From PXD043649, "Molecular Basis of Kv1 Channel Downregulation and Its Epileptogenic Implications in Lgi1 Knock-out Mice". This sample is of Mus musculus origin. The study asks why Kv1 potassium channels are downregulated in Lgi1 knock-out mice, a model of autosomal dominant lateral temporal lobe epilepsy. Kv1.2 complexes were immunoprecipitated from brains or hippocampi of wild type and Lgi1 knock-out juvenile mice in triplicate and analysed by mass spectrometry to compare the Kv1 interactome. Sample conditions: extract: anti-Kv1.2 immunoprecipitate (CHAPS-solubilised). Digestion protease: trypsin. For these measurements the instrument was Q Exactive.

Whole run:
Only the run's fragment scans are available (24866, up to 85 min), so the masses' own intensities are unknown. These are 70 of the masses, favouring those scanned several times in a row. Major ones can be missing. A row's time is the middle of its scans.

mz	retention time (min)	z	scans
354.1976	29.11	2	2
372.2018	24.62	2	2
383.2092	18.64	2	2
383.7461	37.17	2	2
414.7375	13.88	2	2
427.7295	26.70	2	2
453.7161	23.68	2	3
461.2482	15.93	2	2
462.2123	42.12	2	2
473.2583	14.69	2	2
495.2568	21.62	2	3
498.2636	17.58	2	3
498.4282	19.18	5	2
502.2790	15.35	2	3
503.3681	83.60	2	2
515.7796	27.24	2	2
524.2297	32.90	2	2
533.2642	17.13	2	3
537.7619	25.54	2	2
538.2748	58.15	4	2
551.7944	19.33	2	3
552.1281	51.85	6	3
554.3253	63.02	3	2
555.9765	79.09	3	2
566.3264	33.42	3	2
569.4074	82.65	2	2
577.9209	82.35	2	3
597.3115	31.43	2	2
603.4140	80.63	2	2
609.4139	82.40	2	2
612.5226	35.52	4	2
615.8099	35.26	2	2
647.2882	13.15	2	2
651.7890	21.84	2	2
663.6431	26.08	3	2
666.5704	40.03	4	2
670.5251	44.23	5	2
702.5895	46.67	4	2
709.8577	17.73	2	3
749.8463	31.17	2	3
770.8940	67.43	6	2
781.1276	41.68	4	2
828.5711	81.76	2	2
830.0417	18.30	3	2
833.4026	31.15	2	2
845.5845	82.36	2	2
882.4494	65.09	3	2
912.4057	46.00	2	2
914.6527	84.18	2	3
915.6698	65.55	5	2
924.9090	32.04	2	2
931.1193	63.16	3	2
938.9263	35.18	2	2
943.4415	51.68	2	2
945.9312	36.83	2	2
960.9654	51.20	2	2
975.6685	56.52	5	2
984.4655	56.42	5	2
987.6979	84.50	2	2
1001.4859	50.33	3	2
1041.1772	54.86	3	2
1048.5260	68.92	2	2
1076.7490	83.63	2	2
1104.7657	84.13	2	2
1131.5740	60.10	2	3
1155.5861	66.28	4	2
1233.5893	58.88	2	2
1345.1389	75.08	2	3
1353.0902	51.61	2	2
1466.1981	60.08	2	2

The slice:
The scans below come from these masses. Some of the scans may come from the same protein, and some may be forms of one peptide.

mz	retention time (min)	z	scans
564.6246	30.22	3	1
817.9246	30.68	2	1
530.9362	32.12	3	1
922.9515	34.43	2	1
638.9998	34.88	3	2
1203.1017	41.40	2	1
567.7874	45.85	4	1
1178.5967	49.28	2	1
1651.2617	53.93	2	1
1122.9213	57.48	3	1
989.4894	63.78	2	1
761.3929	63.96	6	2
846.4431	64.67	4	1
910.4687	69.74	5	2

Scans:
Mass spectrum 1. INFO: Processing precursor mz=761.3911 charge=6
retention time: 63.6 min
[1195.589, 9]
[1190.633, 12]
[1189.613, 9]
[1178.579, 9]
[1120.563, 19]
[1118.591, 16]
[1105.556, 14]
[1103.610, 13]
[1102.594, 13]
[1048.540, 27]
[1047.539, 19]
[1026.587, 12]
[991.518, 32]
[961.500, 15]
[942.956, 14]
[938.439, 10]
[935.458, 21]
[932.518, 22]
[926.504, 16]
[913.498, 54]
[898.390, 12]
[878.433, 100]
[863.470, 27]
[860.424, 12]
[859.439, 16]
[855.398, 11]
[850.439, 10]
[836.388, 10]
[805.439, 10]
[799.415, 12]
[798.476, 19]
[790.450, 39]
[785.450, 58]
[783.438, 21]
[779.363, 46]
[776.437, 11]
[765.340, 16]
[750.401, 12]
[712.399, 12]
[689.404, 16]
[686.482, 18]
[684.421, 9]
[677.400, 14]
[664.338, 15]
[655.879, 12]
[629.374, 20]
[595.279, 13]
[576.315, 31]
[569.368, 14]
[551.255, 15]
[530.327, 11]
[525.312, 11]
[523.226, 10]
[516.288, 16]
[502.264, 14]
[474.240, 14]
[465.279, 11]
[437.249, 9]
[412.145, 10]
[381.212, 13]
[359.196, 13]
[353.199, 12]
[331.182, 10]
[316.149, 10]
Peak identities:
| m/z | ion |
|---|---|
| 1048.540 | y27+++ |
| 551.255 | b5 |
| 664.338 | b6 +I |
| 779.363 | b7 +D |
| 878.433 | b8 +V |
| 991.518 | b9 +L |
| 1120.563 | b10 +E |
| 860.424 | b8-H2O |
| 850.439 | a8 |
| 465.279 | int IITH |
Ranking:
  LGEHNIDVLEGNEQFINAAKIITHPNFNGNTLDNDIM[Oxidation]LIK[Lactyl] - very low
  LGEHNIDVLEGNEQFINAAK[Lactyl]IITHPNFNGNTLDNDIM[Oxidation]LIK - very low
Protein: Trypsin (P00761, Sus scrofa), a common contaminant, if the peptide is right

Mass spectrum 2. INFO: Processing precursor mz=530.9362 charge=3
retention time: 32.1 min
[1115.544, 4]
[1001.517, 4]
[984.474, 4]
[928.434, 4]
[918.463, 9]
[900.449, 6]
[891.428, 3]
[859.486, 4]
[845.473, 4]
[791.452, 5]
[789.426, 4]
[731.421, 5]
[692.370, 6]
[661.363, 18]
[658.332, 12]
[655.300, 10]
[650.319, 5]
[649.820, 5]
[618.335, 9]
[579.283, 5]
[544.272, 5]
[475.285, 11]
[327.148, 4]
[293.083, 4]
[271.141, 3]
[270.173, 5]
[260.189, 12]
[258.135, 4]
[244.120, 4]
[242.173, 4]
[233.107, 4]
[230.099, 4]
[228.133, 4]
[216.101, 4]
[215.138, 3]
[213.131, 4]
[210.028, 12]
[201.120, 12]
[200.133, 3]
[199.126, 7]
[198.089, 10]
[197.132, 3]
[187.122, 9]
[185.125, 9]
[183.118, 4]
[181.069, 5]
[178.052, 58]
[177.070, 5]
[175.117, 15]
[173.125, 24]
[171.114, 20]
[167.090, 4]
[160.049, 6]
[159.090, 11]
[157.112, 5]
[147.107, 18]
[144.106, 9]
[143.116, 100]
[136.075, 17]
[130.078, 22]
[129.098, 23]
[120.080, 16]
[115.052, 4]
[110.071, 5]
Peak identities:
| m/z | ion |
|---|---|
| 475.285 | y4 |
| 661.363 | y5 +W |
| 789.426 | y6 +Q |
| 918.463 | y7 +E |
| 228.133 | b2 +[Carbamidomethyl]-GI |
| 900.449 | y7-H2O |
| 159.090 | imm W |
Ranking:
  [Carbamidomethyl]-GISLNMEQWSQLK - very low
Protein: Activated RNA polymerase II transcriptional coactivator p15 (Sub1, P11031), if the peptide is right

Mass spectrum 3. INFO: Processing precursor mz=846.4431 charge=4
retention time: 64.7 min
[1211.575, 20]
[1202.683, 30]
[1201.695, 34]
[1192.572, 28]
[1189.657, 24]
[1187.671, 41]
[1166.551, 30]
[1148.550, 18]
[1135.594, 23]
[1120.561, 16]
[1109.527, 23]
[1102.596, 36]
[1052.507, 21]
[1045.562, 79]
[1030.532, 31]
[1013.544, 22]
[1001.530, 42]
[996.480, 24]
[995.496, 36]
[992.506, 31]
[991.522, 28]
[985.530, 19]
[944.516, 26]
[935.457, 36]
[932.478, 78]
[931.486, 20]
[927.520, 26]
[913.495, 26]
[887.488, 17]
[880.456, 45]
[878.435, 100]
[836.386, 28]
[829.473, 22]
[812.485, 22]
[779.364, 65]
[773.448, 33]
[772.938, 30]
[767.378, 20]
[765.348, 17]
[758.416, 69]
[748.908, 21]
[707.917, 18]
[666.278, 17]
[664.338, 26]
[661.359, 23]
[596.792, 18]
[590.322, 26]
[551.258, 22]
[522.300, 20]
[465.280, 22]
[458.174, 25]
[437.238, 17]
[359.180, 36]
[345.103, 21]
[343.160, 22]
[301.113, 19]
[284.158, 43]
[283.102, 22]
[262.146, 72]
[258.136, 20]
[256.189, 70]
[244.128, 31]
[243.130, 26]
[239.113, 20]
Peak identities:
| m/z | ion |
|---|---|
| 262.146 | y2 +SR |
| 590.322 | y5 +TLN |
| 661.359 | y6 +A |
| 758.416 | y7 +P |
| 932.478 | y9 +SS |
| 1045.562 | y10 +L |
| 522.300 | b4 |
| 880.456 | b7 +PNF |
| 1148.550 | b10-NH3 |
| 343.160 | int LDN |
| 345.103 | int DND |
Ranking:
  [Carbamidomethyl]-IITHPNFNGNTLDNDIM[Oxidation]LIKLSSPATLNSR - very low
Protein: Trypsin (P00761, Sus scrofa), a common contaminant, if the peptide is right

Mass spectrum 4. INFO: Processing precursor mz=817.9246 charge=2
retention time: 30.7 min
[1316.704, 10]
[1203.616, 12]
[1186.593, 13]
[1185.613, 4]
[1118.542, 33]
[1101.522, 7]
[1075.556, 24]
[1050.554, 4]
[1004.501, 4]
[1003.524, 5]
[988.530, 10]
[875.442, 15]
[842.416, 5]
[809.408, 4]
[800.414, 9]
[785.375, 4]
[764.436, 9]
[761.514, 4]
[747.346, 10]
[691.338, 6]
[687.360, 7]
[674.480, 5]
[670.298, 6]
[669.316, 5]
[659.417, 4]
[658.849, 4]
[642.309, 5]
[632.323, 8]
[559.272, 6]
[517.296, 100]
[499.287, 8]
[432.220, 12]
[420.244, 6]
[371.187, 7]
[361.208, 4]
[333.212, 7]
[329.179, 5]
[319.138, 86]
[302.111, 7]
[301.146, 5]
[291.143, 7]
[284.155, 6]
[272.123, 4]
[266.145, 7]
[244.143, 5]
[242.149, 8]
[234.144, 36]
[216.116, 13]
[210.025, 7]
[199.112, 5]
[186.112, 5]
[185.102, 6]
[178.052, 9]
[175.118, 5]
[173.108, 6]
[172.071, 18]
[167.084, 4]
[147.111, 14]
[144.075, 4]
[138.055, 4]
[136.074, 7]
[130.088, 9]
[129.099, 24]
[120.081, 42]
Peak identities:
| m/z | ion |
|---|---|
| 147.111 | y1 +K |
| 234.144 | y2 +S |
| 333.212 | y3 +V |
| 420.244 | y4 +S |
| 517.296 | y5 +P |
| 632.323 | y6 +D |
| 747.346 | y7 +D |
| 875.442 | y8 +K |
| 988.530 | y9 +L |
| 1075.556 | y10 +S |
| 1203.616 | y11 +Q |
| 1316.704 | y12 +I |
| 658.849 | y12++ |
| 172.071 | b2 +NG |
| 319.138 | b3 +F |
| 432.220 | b4 +I |
| 1003.524 | b9 |
| 1118.542 | b10 +D |
| 130.088 | y1-NH3 |
| 499.287 | y5-H2O |
| 1185.613 | y11-H2O |
| 1186.593 | y11-NH3 |
| 302.111 | b3-NH3 |
| 1101.522 | b10-NH3 |
| 144.075 | a2 |
| 291.143 | a3 |
| 809.408 | p-NH3++ |
| 242.149 | int IQ |
| 329.179 | int IQS |
| 120.081 | imm F |
Ranking:
  NGFIQSLKDDPSVSK - very high
Protein: Immunoglobulin G-binding protein A (spa, P38507, Staphylococcus aureus), a common contaminant

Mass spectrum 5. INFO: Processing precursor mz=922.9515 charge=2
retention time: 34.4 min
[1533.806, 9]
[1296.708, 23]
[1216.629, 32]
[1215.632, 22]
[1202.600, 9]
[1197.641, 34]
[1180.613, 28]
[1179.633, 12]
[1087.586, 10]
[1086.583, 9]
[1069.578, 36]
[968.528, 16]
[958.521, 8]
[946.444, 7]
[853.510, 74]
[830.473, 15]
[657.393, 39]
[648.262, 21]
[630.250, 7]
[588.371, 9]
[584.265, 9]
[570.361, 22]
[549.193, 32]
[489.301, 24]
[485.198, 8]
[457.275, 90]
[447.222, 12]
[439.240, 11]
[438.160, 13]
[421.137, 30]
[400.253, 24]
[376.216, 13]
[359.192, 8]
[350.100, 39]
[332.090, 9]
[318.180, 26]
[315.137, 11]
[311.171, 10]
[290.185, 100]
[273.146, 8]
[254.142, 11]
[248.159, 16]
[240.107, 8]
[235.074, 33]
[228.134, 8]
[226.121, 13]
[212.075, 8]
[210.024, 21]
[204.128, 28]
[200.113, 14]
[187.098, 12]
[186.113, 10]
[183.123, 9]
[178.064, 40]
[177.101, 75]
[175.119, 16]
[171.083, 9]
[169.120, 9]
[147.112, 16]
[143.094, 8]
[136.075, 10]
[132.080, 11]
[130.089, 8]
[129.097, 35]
Peak identities:
| m/z | ion |
|---|---|
| 147.112 | y1 +K |
| 400.253 | y4 +PVG |
| 457.275 | y5 +G |
| 570.361 | y6 +I |
| 657.393 | y7 +S |
| 853.510 | y9 +PV |
| 968.528 | y10 +D |
| 1069.578 | y11 +T |
| 1197.641 | y12 +Q |
| 1296.708 | y13 +V |
| 235.074 | b2 +M[Oxidation]S |
| 350.100 | b3 +D |
| 421.137 | b4 +A |
| 549.193 | b5 +Q |
| 648.262 | b6 +V |
| 1179.633 | y12-H2O |
| 1180.613 | y12-NH3 |
| 332.090 | b3-H2O |
| 485.198 | b5-CH4SO |
| 584.265 | b6-CH4SO |
| 630.250 | b6-H2O |
| 228.134 | int QV |
| 311.171 | int GPVG |
Ranking:
  M[Oxidation]SDAQVQTDPVSIGPVGK - very high
Protein: Breast carcinoma-amplified sequence 1 homolog (Bcas1, Q80YN3)

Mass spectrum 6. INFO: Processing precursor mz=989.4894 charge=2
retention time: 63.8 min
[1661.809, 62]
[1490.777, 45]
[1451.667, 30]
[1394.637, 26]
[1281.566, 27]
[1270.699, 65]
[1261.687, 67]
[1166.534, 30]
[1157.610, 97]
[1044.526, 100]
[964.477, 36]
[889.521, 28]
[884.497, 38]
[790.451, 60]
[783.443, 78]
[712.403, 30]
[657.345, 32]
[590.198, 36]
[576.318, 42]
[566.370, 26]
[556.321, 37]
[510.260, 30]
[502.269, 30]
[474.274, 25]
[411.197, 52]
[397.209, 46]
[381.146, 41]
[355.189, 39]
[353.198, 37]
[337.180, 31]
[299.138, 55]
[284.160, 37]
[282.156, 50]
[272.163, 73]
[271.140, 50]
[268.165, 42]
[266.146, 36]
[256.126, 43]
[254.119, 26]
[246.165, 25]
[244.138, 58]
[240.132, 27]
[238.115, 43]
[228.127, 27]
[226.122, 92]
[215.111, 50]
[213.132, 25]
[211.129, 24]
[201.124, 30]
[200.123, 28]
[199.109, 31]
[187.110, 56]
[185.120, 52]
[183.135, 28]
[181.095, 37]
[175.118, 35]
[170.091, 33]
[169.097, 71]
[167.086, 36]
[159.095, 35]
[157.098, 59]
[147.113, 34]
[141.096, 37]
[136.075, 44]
Peak identities:
| m/z | ion |
|---|---|
| 175.118 | y1 +R |
| 556.321 | y5 |
| 783.443 | y7 +NI |
| 884.497 | y8 +T |
| 1044.526 | y9 +C[Carbamidomethyl] |
| 1157.610 | y10 +L |
| 1270.699 | y11 +L |
| 1490.777 | y13 +GY |
| 187.110 | a2 |
| 136.075 | imm Y |
Ranking:
  DVLC[Carbamidomethyl]GYLLC[Carbamidomethyl]TNIGNIPR - very high
Protein: Disintegrin and metalloproteinase domain-containing protein 22 (Adam22, Q9R1V6)

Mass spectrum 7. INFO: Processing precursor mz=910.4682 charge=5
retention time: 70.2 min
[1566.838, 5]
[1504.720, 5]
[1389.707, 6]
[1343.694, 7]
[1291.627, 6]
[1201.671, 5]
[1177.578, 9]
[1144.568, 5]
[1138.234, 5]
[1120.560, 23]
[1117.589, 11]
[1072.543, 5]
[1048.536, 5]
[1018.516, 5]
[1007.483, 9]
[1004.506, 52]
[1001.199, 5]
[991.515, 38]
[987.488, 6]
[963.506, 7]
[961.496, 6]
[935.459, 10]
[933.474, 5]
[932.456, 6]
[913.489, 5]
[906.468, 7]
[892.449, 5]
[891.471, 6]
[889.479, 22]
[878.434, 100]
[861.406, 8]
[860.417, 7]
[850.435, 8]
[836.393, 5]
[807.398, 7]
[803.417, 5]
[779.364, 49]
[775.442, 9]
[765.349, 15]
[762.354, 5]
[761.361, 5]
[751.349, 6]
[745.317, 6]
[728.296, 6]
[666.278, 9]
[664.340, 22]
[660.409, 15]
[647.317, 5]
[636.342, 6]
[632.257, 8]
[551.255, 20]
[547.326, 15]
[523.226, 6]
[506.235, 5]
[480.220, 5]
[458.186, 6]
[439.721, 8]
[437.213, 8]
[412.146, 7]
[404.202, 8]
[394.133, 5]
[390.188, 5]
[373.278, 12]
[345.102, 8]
Peak identities:
| m/z | ion |
|---|---|
| 373.278 | y3 +LIK |
| 437.213 | b4 |
| 551.255 | b5 +N |
| 664.340 | b6 +I |
| 779.364 | b7 +D |
| 390.188 | b7++ |
| 878.434 | b8 +V |
| 439.721 | b8++ |
| 991.515 | b9 +L |
| 1120.560 | b10 +E |
| 1177.578 | b11 +G |
| 1291.627 | b12 +N |
| 647.317 | b6-NH3 |
| 761.361 | b7-H2O |
| 860.417 | b8-H2O |
| 861.406 | b8-NH3 |
| 636.342 | a6 |
| 850.435 | a8 |
| 480.220 | int HNID |
Ranking:
  LGEHNIDVLEGNEQFINAAKIITHPNFNGNTLDND[Carbamidomethyl]IM[Oxidation]LIK - very low
  LGEHNIDVLEGNEQFINAAKIITHPNFNGNTLD[Carbamidomethyl]NDIM[Oxidation]LIK - very low
  LGEHNIDVLEGNE[Carbamidomethyl]QFINAAKIITHPNFNGNTLDNDIM[Oxidation]LIK - very low
  LGEHNIDVLEGNEQFINAAKIITH[Carbamidomethyl]PNFNGNTLDNDIM[Oxidation]LIK - very low
Protein: Trypsin (P00761, Sus scrofa), a common contaminant, if the peptide is right

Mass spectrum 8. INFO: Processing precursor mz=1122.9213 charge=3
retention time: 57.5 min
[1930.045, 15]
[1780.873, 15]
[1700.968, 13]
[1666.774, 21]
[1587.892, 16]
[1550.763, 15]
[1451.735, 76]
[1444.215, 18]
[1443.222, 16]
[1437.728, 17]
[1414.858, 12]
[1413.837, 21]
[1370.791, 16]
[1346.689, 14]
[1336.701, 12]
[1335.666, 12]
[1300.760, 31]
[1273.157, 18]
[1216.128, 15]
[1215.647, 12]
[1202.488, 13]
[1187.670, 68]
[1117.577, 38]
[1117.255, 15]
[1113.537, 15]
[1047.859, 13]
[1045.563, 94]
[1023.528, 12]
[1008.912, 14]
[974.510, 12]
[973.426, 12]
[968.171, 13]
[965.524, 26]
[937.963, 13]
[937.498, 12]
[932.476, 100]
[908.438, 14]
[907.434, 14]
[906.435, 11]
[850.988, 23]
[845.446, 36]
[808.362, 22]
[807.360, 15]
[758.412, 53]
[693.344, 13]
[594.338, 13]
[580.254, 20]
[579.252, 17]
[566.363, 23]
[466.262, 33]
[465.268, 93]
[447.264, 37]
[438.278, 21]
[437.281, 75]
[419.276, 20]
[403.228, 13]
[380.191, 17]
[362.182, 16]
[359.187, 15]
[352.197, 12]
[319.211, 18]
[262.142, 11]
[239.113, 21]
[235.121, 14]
Peak identities:
| m/z | ion |
|---|---|
| 758.412 | y7 |
| 845.446 | y8 +S |
| 932.476 | y9 +S |
| 1045.563 | y10 +L |
| 1587.892 | y14 |
| 1700.968 | y15 +I |
| 850.988 | y15++ |
| 1930.045 | y17 +ND |
| 965.524 | y17++ |
| 1215.647 | y22++ |
| 1451.735 | y26++ |
| 937.498 | b8 |
| 1437.728 | b13 |
| 1666.774 | b15 +ND |
| 1443.222 | y26-NH3++ |
| 447.264 | b4-H2O |
| 403.228 | b7-H2O++ |
| 1117.255 | p-NH3+++ |
| 352.197 | int ITH |
Ranking:
  IITHPNFNGNTLDNDIMLIK[Carbamidomethyl]LSSPATLNSR - very low
  IITHPNFNGNTLDNDIM[Carbamidomethyl]LIKLSSPATLNSR - very low
Protein: Trypsin (P00761, Sus scrofa), a common contaminant, if the peptide is right

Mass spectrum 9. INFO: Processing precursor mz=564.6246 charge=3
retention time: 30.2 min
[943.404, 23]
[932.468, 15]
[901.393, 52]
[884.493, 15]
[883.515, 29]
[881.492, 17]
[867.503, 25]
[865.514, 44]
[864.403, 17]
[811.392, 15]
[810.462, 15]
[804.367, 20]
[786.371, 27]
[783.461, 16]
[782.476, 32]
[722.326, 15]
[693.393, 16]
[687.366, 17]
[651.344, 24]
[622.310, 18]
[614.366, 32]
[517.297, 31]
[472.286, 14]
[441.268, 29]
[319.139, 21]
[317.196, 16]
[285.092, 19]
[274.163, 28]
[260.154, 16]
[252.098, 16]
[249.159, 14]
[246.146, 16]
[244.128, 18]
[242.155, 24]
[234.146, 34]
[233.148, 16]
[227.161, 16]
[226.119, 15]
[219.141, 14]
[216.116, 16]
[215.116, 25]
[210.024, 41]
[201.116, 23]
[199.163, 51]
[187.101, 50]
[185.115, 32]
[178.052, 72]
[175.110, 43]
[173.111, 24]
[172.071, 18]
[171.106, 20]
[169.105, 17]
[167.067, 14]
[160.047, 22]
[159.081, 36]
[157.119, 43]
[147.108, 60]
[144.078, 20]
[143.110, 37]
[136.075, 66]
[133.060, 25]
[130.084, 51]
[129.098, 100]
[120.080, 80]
Peak identities:
| m/z | ion |
|---|---|
| 234.146 | y2 +SK |
| 517.297 | y5 +PSV |
| 804.367 | y7 +D[Carbamidomethyl]D |
| 932.468 | y8 +K |
| 687.366 | y12++ |
| 172.071 | b2 +NG |
| 319.139 | b3 +F |
| 130.084 | y1-NH3 |
| 786.371 | y7-H2O |
| 622.310 | y11-NH3++ |
| 144.078 | a2 |
| 120.080 | imm F |
Ranking:
  NGFIQSLKD[Carbamidomethyl]DPSVSK - very low
  NGFIQSLKDD[Carbamidomethyl]PSVSK - very low
Protein: Immunoglobulin G-binding protein A (spa, P38507, Staphylococcus aureus), a common contaminant, if the peptide is right

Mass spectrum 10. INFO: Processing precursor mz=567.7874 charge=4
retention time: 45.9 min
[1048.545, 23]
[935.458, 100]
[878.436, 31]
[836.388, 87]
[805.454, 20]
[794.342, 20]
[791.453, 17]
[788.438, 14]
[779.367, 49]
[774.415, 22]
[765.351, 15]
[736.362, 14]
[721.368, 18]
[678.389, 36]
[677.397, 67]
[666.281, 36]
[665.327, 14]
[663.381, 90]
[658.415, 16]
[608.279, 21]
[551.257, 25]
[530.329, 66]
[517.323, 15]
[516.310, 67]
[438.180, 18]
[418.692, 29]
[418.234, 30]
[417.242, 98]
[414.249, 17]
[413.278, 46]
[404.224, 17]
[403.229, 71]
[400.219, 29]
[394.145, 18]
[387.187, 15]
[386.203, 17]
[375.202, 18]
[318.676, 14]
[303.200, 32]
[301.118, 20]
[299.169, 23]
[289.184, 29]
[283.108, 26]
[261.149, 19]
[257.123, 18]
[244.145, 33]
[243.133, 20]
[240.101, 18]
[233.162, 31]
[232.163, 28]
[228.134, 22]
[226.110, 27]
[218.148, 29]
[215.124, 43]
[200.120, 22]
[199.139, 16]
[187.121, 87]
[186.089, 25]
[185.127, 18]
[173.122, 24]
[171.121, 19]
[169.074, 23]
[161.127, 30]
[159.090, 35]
Peak identities:
| m/z | ion |
|---|---|
| 218.148 | y2 +AK |
| 289.184 | y3 +A |
| 403.229 | y4 +N |
| 516.310 | y5 +I |
| 663.381 | y6 +F |
| 791.453 | y7 +Q |
| 228.134 | b2 +[Carbamidomethyl]-LG |
| 608.279 | b5 +EHN |
| 721.368 | b6 +I |
| 836.388 | b7 +D |
| 418.692 | b7++ |
| 935.458 | b8 +V |
| 1048.545 | b9 +L |
| 386.203 | y4-NH3 |
| 774.415 | y7-NH3 |
| 257.123 | int NAA |
| 299.169 | int INA |
| 375.202 | int FIN |
Ranking:
  [Carbamidomethyl]-LGEHNIDVLEGNEQFINAAK - very low
  LGE[Carbamidomethyl]HNIDVLEGNEQFINAAK - very low
  LGEH[Carbamidomethyl]NIDVLEGNEQFINAAK - very low
  LGEHNID[Carbamidomethyl]VLEGNEQFINAAK - very low
Protein: Trypsin (P00761, Sus scrofa), a common contaminant, if the peptide is right

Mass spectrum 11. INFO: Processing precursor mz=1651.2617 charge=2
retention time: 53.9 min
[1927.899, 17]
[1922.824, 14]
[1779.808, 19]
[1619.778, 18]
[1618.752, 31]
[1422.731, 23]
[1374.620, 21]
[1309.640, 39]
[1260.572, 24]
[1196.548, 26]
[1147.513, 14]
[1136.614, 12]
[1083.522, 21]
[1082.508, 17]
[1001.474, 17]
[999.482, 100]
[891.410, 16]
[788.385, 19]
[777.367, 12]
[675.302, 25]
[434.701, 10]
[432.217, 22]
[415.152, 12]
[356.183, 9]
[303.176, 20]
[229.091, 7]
Peak identities:
| m/z | ion |
|---|---|
| 303.176 | y2 +QR |
| 432.217 | y3 +E |
| 675.302 | y5 +NE |
| 788.385 | y6 +L |
| 999.482 | y8 +PN |
| 1779.808 | y14 |
| 415.152 | b4 |
| 1082.508 | y9-CH4SO |
| 229.091 | int NN |
Ranking:
  ADNNFNKEQQNAFYEILN[Deamidated]M[Oxidation]PNLNEEQR as its M+1 isotope - low
  ADNNFNKEQQNAFYEILNM[Oxidation]PNLNEEQR as its M+2 isotope - very low
  ADNNFNKEQQNAFYEILNM[Oxidation]PN[Deamidated]LNEEQR as its M+1 isotope - very low
Protein: Immunoglobulin G-binding protein A (spa, P38507, Staphylococcus aureus), a common contaminant

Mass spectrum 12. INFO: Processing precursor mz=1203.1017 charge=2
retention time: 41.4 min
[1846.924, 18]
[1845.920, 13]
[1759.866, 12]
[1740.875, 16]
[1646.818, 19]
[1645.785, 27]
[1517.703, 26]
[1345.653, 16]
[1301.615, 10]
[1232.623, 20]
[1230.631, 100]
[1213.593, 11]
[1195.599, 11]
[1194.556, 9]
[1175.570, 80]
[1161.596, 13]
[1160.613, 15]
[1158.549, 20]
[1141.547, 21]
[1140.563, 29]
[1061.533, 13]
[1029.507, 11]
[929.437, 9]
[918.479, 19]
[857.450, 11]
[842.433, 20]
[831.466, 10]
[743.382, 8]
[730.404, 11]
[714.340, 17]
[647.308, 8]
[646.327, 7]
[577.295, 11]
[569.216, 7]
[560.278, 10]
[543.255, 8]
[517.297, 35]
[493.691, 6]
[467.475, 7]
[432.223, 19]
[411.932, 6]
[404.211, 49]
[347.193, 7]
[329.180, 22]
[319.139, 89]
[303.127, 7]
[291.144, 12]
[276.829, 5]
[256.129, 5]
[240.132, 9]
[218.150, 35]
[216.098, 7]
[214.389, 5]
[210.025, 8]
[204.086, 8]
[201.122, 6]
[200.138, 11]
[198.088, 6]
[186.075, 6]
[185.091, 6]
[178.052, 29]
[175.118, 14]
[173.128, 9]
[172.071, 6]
Peak identities:
| m/z | ion |
|---|---|
| 218.150 | y2 +AK |
| 347.193 | y3 +E |
| 404.211 | y4 +G |
| 517.297 | y5 +L |
| 730.404 | y7 +NV |
| 831.466 | y8 +T |
| 918.479 | y9 +S |
| 1230.631 | y12 +PSQ |
| 1345.653 | y13 +D |
| 1517.703 | y14 +D[Carbamidomethyl] |
| 1645.785 | y15 +K |
| 1845.920 | y17 +SL |
| 172.071 | b2 +NG |
| 319.139 | b3 +F |
| 432.223 | b4 +I |
| 560.278 | b5 +Q |
| 647.308 | b6 +S |
| 1175.570 | b10 |
| 200.138 | y2-H2O |
| 201.122 | y2-NH3 |
| 329.180 | y3-H2O |
| 1029.507 | y10-NH3 |
| 1213.593 | y12-NH3 |
| 1740.875 | y16-H2O |
| 543.255 | b5-NH3 |
| 743.382 | b7-NH3 |
| 1158.549 | b10-NH3 |
| 291.144 | a3 |
| 185.091 | int PS |
| 198.088 | int QS-H2O |
| 216.098 | int QS |
| 303.127 | int SQS |
| 1846.924 | y17 13C |
Ranking:
  NGFIQSLKD[Carbamidomethyl]DPSQSTNVLGEAK - high
Protein: Immunoglobulin G-binding protein A (spa, P38507, Staphylococcus aureus), a common contaminant

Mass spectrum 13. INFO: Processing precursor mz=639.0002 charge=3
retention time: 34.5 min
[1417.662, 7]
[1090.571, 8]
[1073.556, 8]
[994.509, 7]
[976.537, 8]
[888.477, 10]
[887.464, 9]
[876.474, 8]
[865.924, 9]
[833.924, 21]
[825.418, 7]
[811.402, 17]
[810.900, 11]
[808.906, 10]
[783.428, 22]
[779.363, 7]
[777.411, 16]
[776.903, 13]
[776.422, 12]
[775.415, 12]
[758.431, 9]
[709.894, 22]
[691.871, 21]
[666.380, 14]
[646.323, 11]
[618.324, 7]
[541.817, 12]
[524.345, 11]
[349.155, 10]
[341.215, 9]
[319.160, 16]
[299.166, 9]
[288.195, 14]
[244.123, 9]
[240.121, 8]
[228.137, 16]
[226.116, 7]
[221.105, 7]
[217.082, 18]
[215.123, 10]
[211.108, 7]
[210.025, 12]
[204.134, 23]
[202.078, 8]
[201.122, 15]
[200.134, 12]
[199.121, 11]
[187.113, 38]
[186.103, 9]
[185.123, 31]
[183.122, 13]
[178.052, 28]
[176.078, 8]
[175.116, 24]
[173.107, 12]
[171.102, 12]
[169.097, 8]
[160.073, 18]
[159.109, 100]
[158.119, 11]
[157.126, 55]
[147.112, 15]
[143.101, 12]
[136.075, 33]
Peak identities:
| m/z | ion |
|---|---|
| 175.116 | y1 +R |
| 541.817 | y8++ |
| 691.871 | y11++ +GQD |
| 808.906 | y13++ +SM[Oxidation] |
| 865.924 | y14++ +N |
| 299.166 | b3 +ALN |
| 666.380 | y5-H2O |
| 776.903 | y13-CH4SO++ |
| 833.924 | y14-CH4SO++ |
| 777.411 | y13-CH4SO++ 13C |
Ranking:
  ALNSM[Oxidation]GQDLERPLE[Carbamidomethyl]LR - very low
  ALNSM[Oxidation]GQDLE[Carbamidomethyl]RPLELR - very low
Protein: Desmoglein-1 (DSG1, Q02413, Homo sapiens), a common contaminant, if the peptide is right

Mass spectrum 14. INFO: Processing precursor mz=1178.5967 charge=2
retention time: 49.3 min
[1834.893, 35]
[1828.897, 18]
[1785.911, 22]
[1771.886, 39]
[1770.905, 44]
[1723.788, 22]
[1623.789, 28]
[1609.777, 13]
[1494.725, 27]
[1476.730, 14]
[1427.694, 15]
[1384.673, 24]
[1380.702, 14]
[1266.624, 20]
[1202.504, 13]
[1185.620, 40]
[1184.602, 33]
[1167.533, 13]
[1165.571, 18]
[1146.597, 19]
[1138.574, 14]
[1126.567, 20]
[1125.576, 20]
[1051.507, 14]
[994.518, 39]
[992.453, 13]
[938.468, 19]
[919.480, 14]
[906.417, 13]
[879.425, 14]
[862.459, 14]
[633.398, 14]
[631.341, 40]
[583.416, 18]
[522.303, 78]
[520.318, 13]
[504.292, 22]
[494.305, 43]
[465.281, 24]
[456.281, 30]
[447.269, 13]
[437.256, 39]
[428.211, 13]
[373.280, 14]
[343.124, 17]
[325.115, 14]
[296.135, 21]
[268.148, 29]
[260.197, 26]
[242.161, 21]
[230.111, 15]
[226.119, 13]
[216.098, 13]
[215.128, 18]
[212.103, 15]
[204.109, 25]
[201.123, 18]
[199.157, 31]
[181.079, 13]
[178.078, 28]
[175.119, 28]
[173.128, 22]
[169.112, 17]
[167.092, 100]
Peak identities:
| m/z | ion |
|---|---|
| 260.197 | y2 +IK |
| 373.280 | y3 +L |
| 520.318 | y4 +M[Oxidation] |
| 633.398 | y5 +I |
| 862.459 | y7 +ND |
| 1476.730 | y13 |
| 1623.789 | y14 +F |
| 1834.893 | y16 +PN |
| 522.303 | b4 |
| 994.518 | b8 |
| 1165.571 | b10 +GN |
| 1266.624 | b11 +T |
| 1494.725 | b13 +LD |
| 1723.788 | b15 +ND |
| 992.453 | b17++ +IM[Oxidation] |
| 1770.905 | y16-CH4SO |
| 504.292 | b4-H2O |
| 494.305 | a4 |
| 1146.597 | p-CH4SO++ |
Ranking:
  IITH[Carbamidomethyl]PNFNGNTLDNDIM[Oxidation]LIK - low
  [Carbamidomethyl]-IITHPNFNGNTLDNDIM[Oxidation]LIK - very low
Protein: Trypsin (P00761, Sus scrofa), a common contaminant, if the peptide is right

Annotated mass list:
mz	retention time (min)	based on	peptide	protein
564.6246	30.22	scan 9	NGFIQSLKD[Carbamidomethyl]DPSVSK (only a guess)	spa of Staphylococcus aureus, a contaminant, if the peptide is right
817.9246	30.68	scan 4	NGFIQSLKDDPSVSK	spa of Staphylococcus aureus, a contaminant
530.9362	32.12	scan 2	[Carbamidomethyl]-GISLNMEQWSQLK (only a guess)	Sub1, if the peptide is right
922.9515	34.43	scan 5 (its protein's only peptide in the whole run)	M[Oxidation]SDAQVQTDPVSIGPVGK	Bcas1 (rests on one peptide)
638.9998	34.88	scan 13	ALNSM[Oxidation]GQDLERPLE[Carbamidomethyl]LR (only a guess)	DSG1 of Homo sapiens, a contaminant, if the peptide is right
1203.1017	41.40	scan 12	NGFIQSLKD[Carbamidomethyl]DPSQSTNVLGEAK	spa of Staphylococcus aureus, a contaminant
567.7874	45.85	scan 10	[Carbamidomethyl]-LGEHNIDVLEGNEQFINAAK (only a guess)	Trypsin (P00761) of Sus scrofa, a contaminant, if the peptide is right
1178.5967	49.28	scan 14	IITH[Carbamidomethyl]PNFNGNTLDNDIM[Oxidation]LIK (uncertain)	Trypsin (P00761) of Sus scrofa, a contaminant, if the peptide is right
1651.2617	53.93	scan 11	ADNNFNKEQQNAFYEILN[Deamidated]M[Oxidation]PNLNEEQR as its M+1 isotope (uncertain)	spa of Staphylococcus aureus, a contaminant
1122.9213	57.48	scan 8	IITHPNFNGNTLDNDIMLIK[Carbamidomethyl]LSSPATLNSR (only a guess)	Trypsin (P00761) of Sus scrofa, a contaminant, if the peptide is right
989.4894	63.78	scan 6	DVLC[Carbamidomethyl]GYLLC[Carbamidomethyl]TNIGNIPR	Adam22
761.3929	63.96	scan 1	LGEHNIDVLEGNEQFINAAKIITHPNFNGNTLDNDIM[Oxidation]LIK[Lactyl] (only a guess)	Trypsin (P00761) of Sus scrofa, a contaminant, if the peptide is right
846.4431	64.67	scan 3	[Carbamidomethyl]-IITHPNFNGNTLDNDIM[Oxidation]LIKLSSPATLNSR (only a guess)	Trypsin (P00761) of Sus scrofa, a contaminant, if the peptide is right
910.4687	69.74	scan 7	LGEHNIDVLEGNEQFINAAKIITHPNFNGNTLDND[Carbamidomethyl]IM[Oxidation]LIK (only a guess)	Trypsin (P00761) of Sus scrofa, a contaminant, if the peptide is right

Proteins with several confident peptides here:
- Scans 4, 11 and 12: 3 peptides of Immunoglobulin G-binding protein A (spa, P38507, Staphylococcus aureus), a common contaminant. These scans cover residues 123-144, 154-180 and 297-311 of its 508 residues. Scan 9 may belong here too.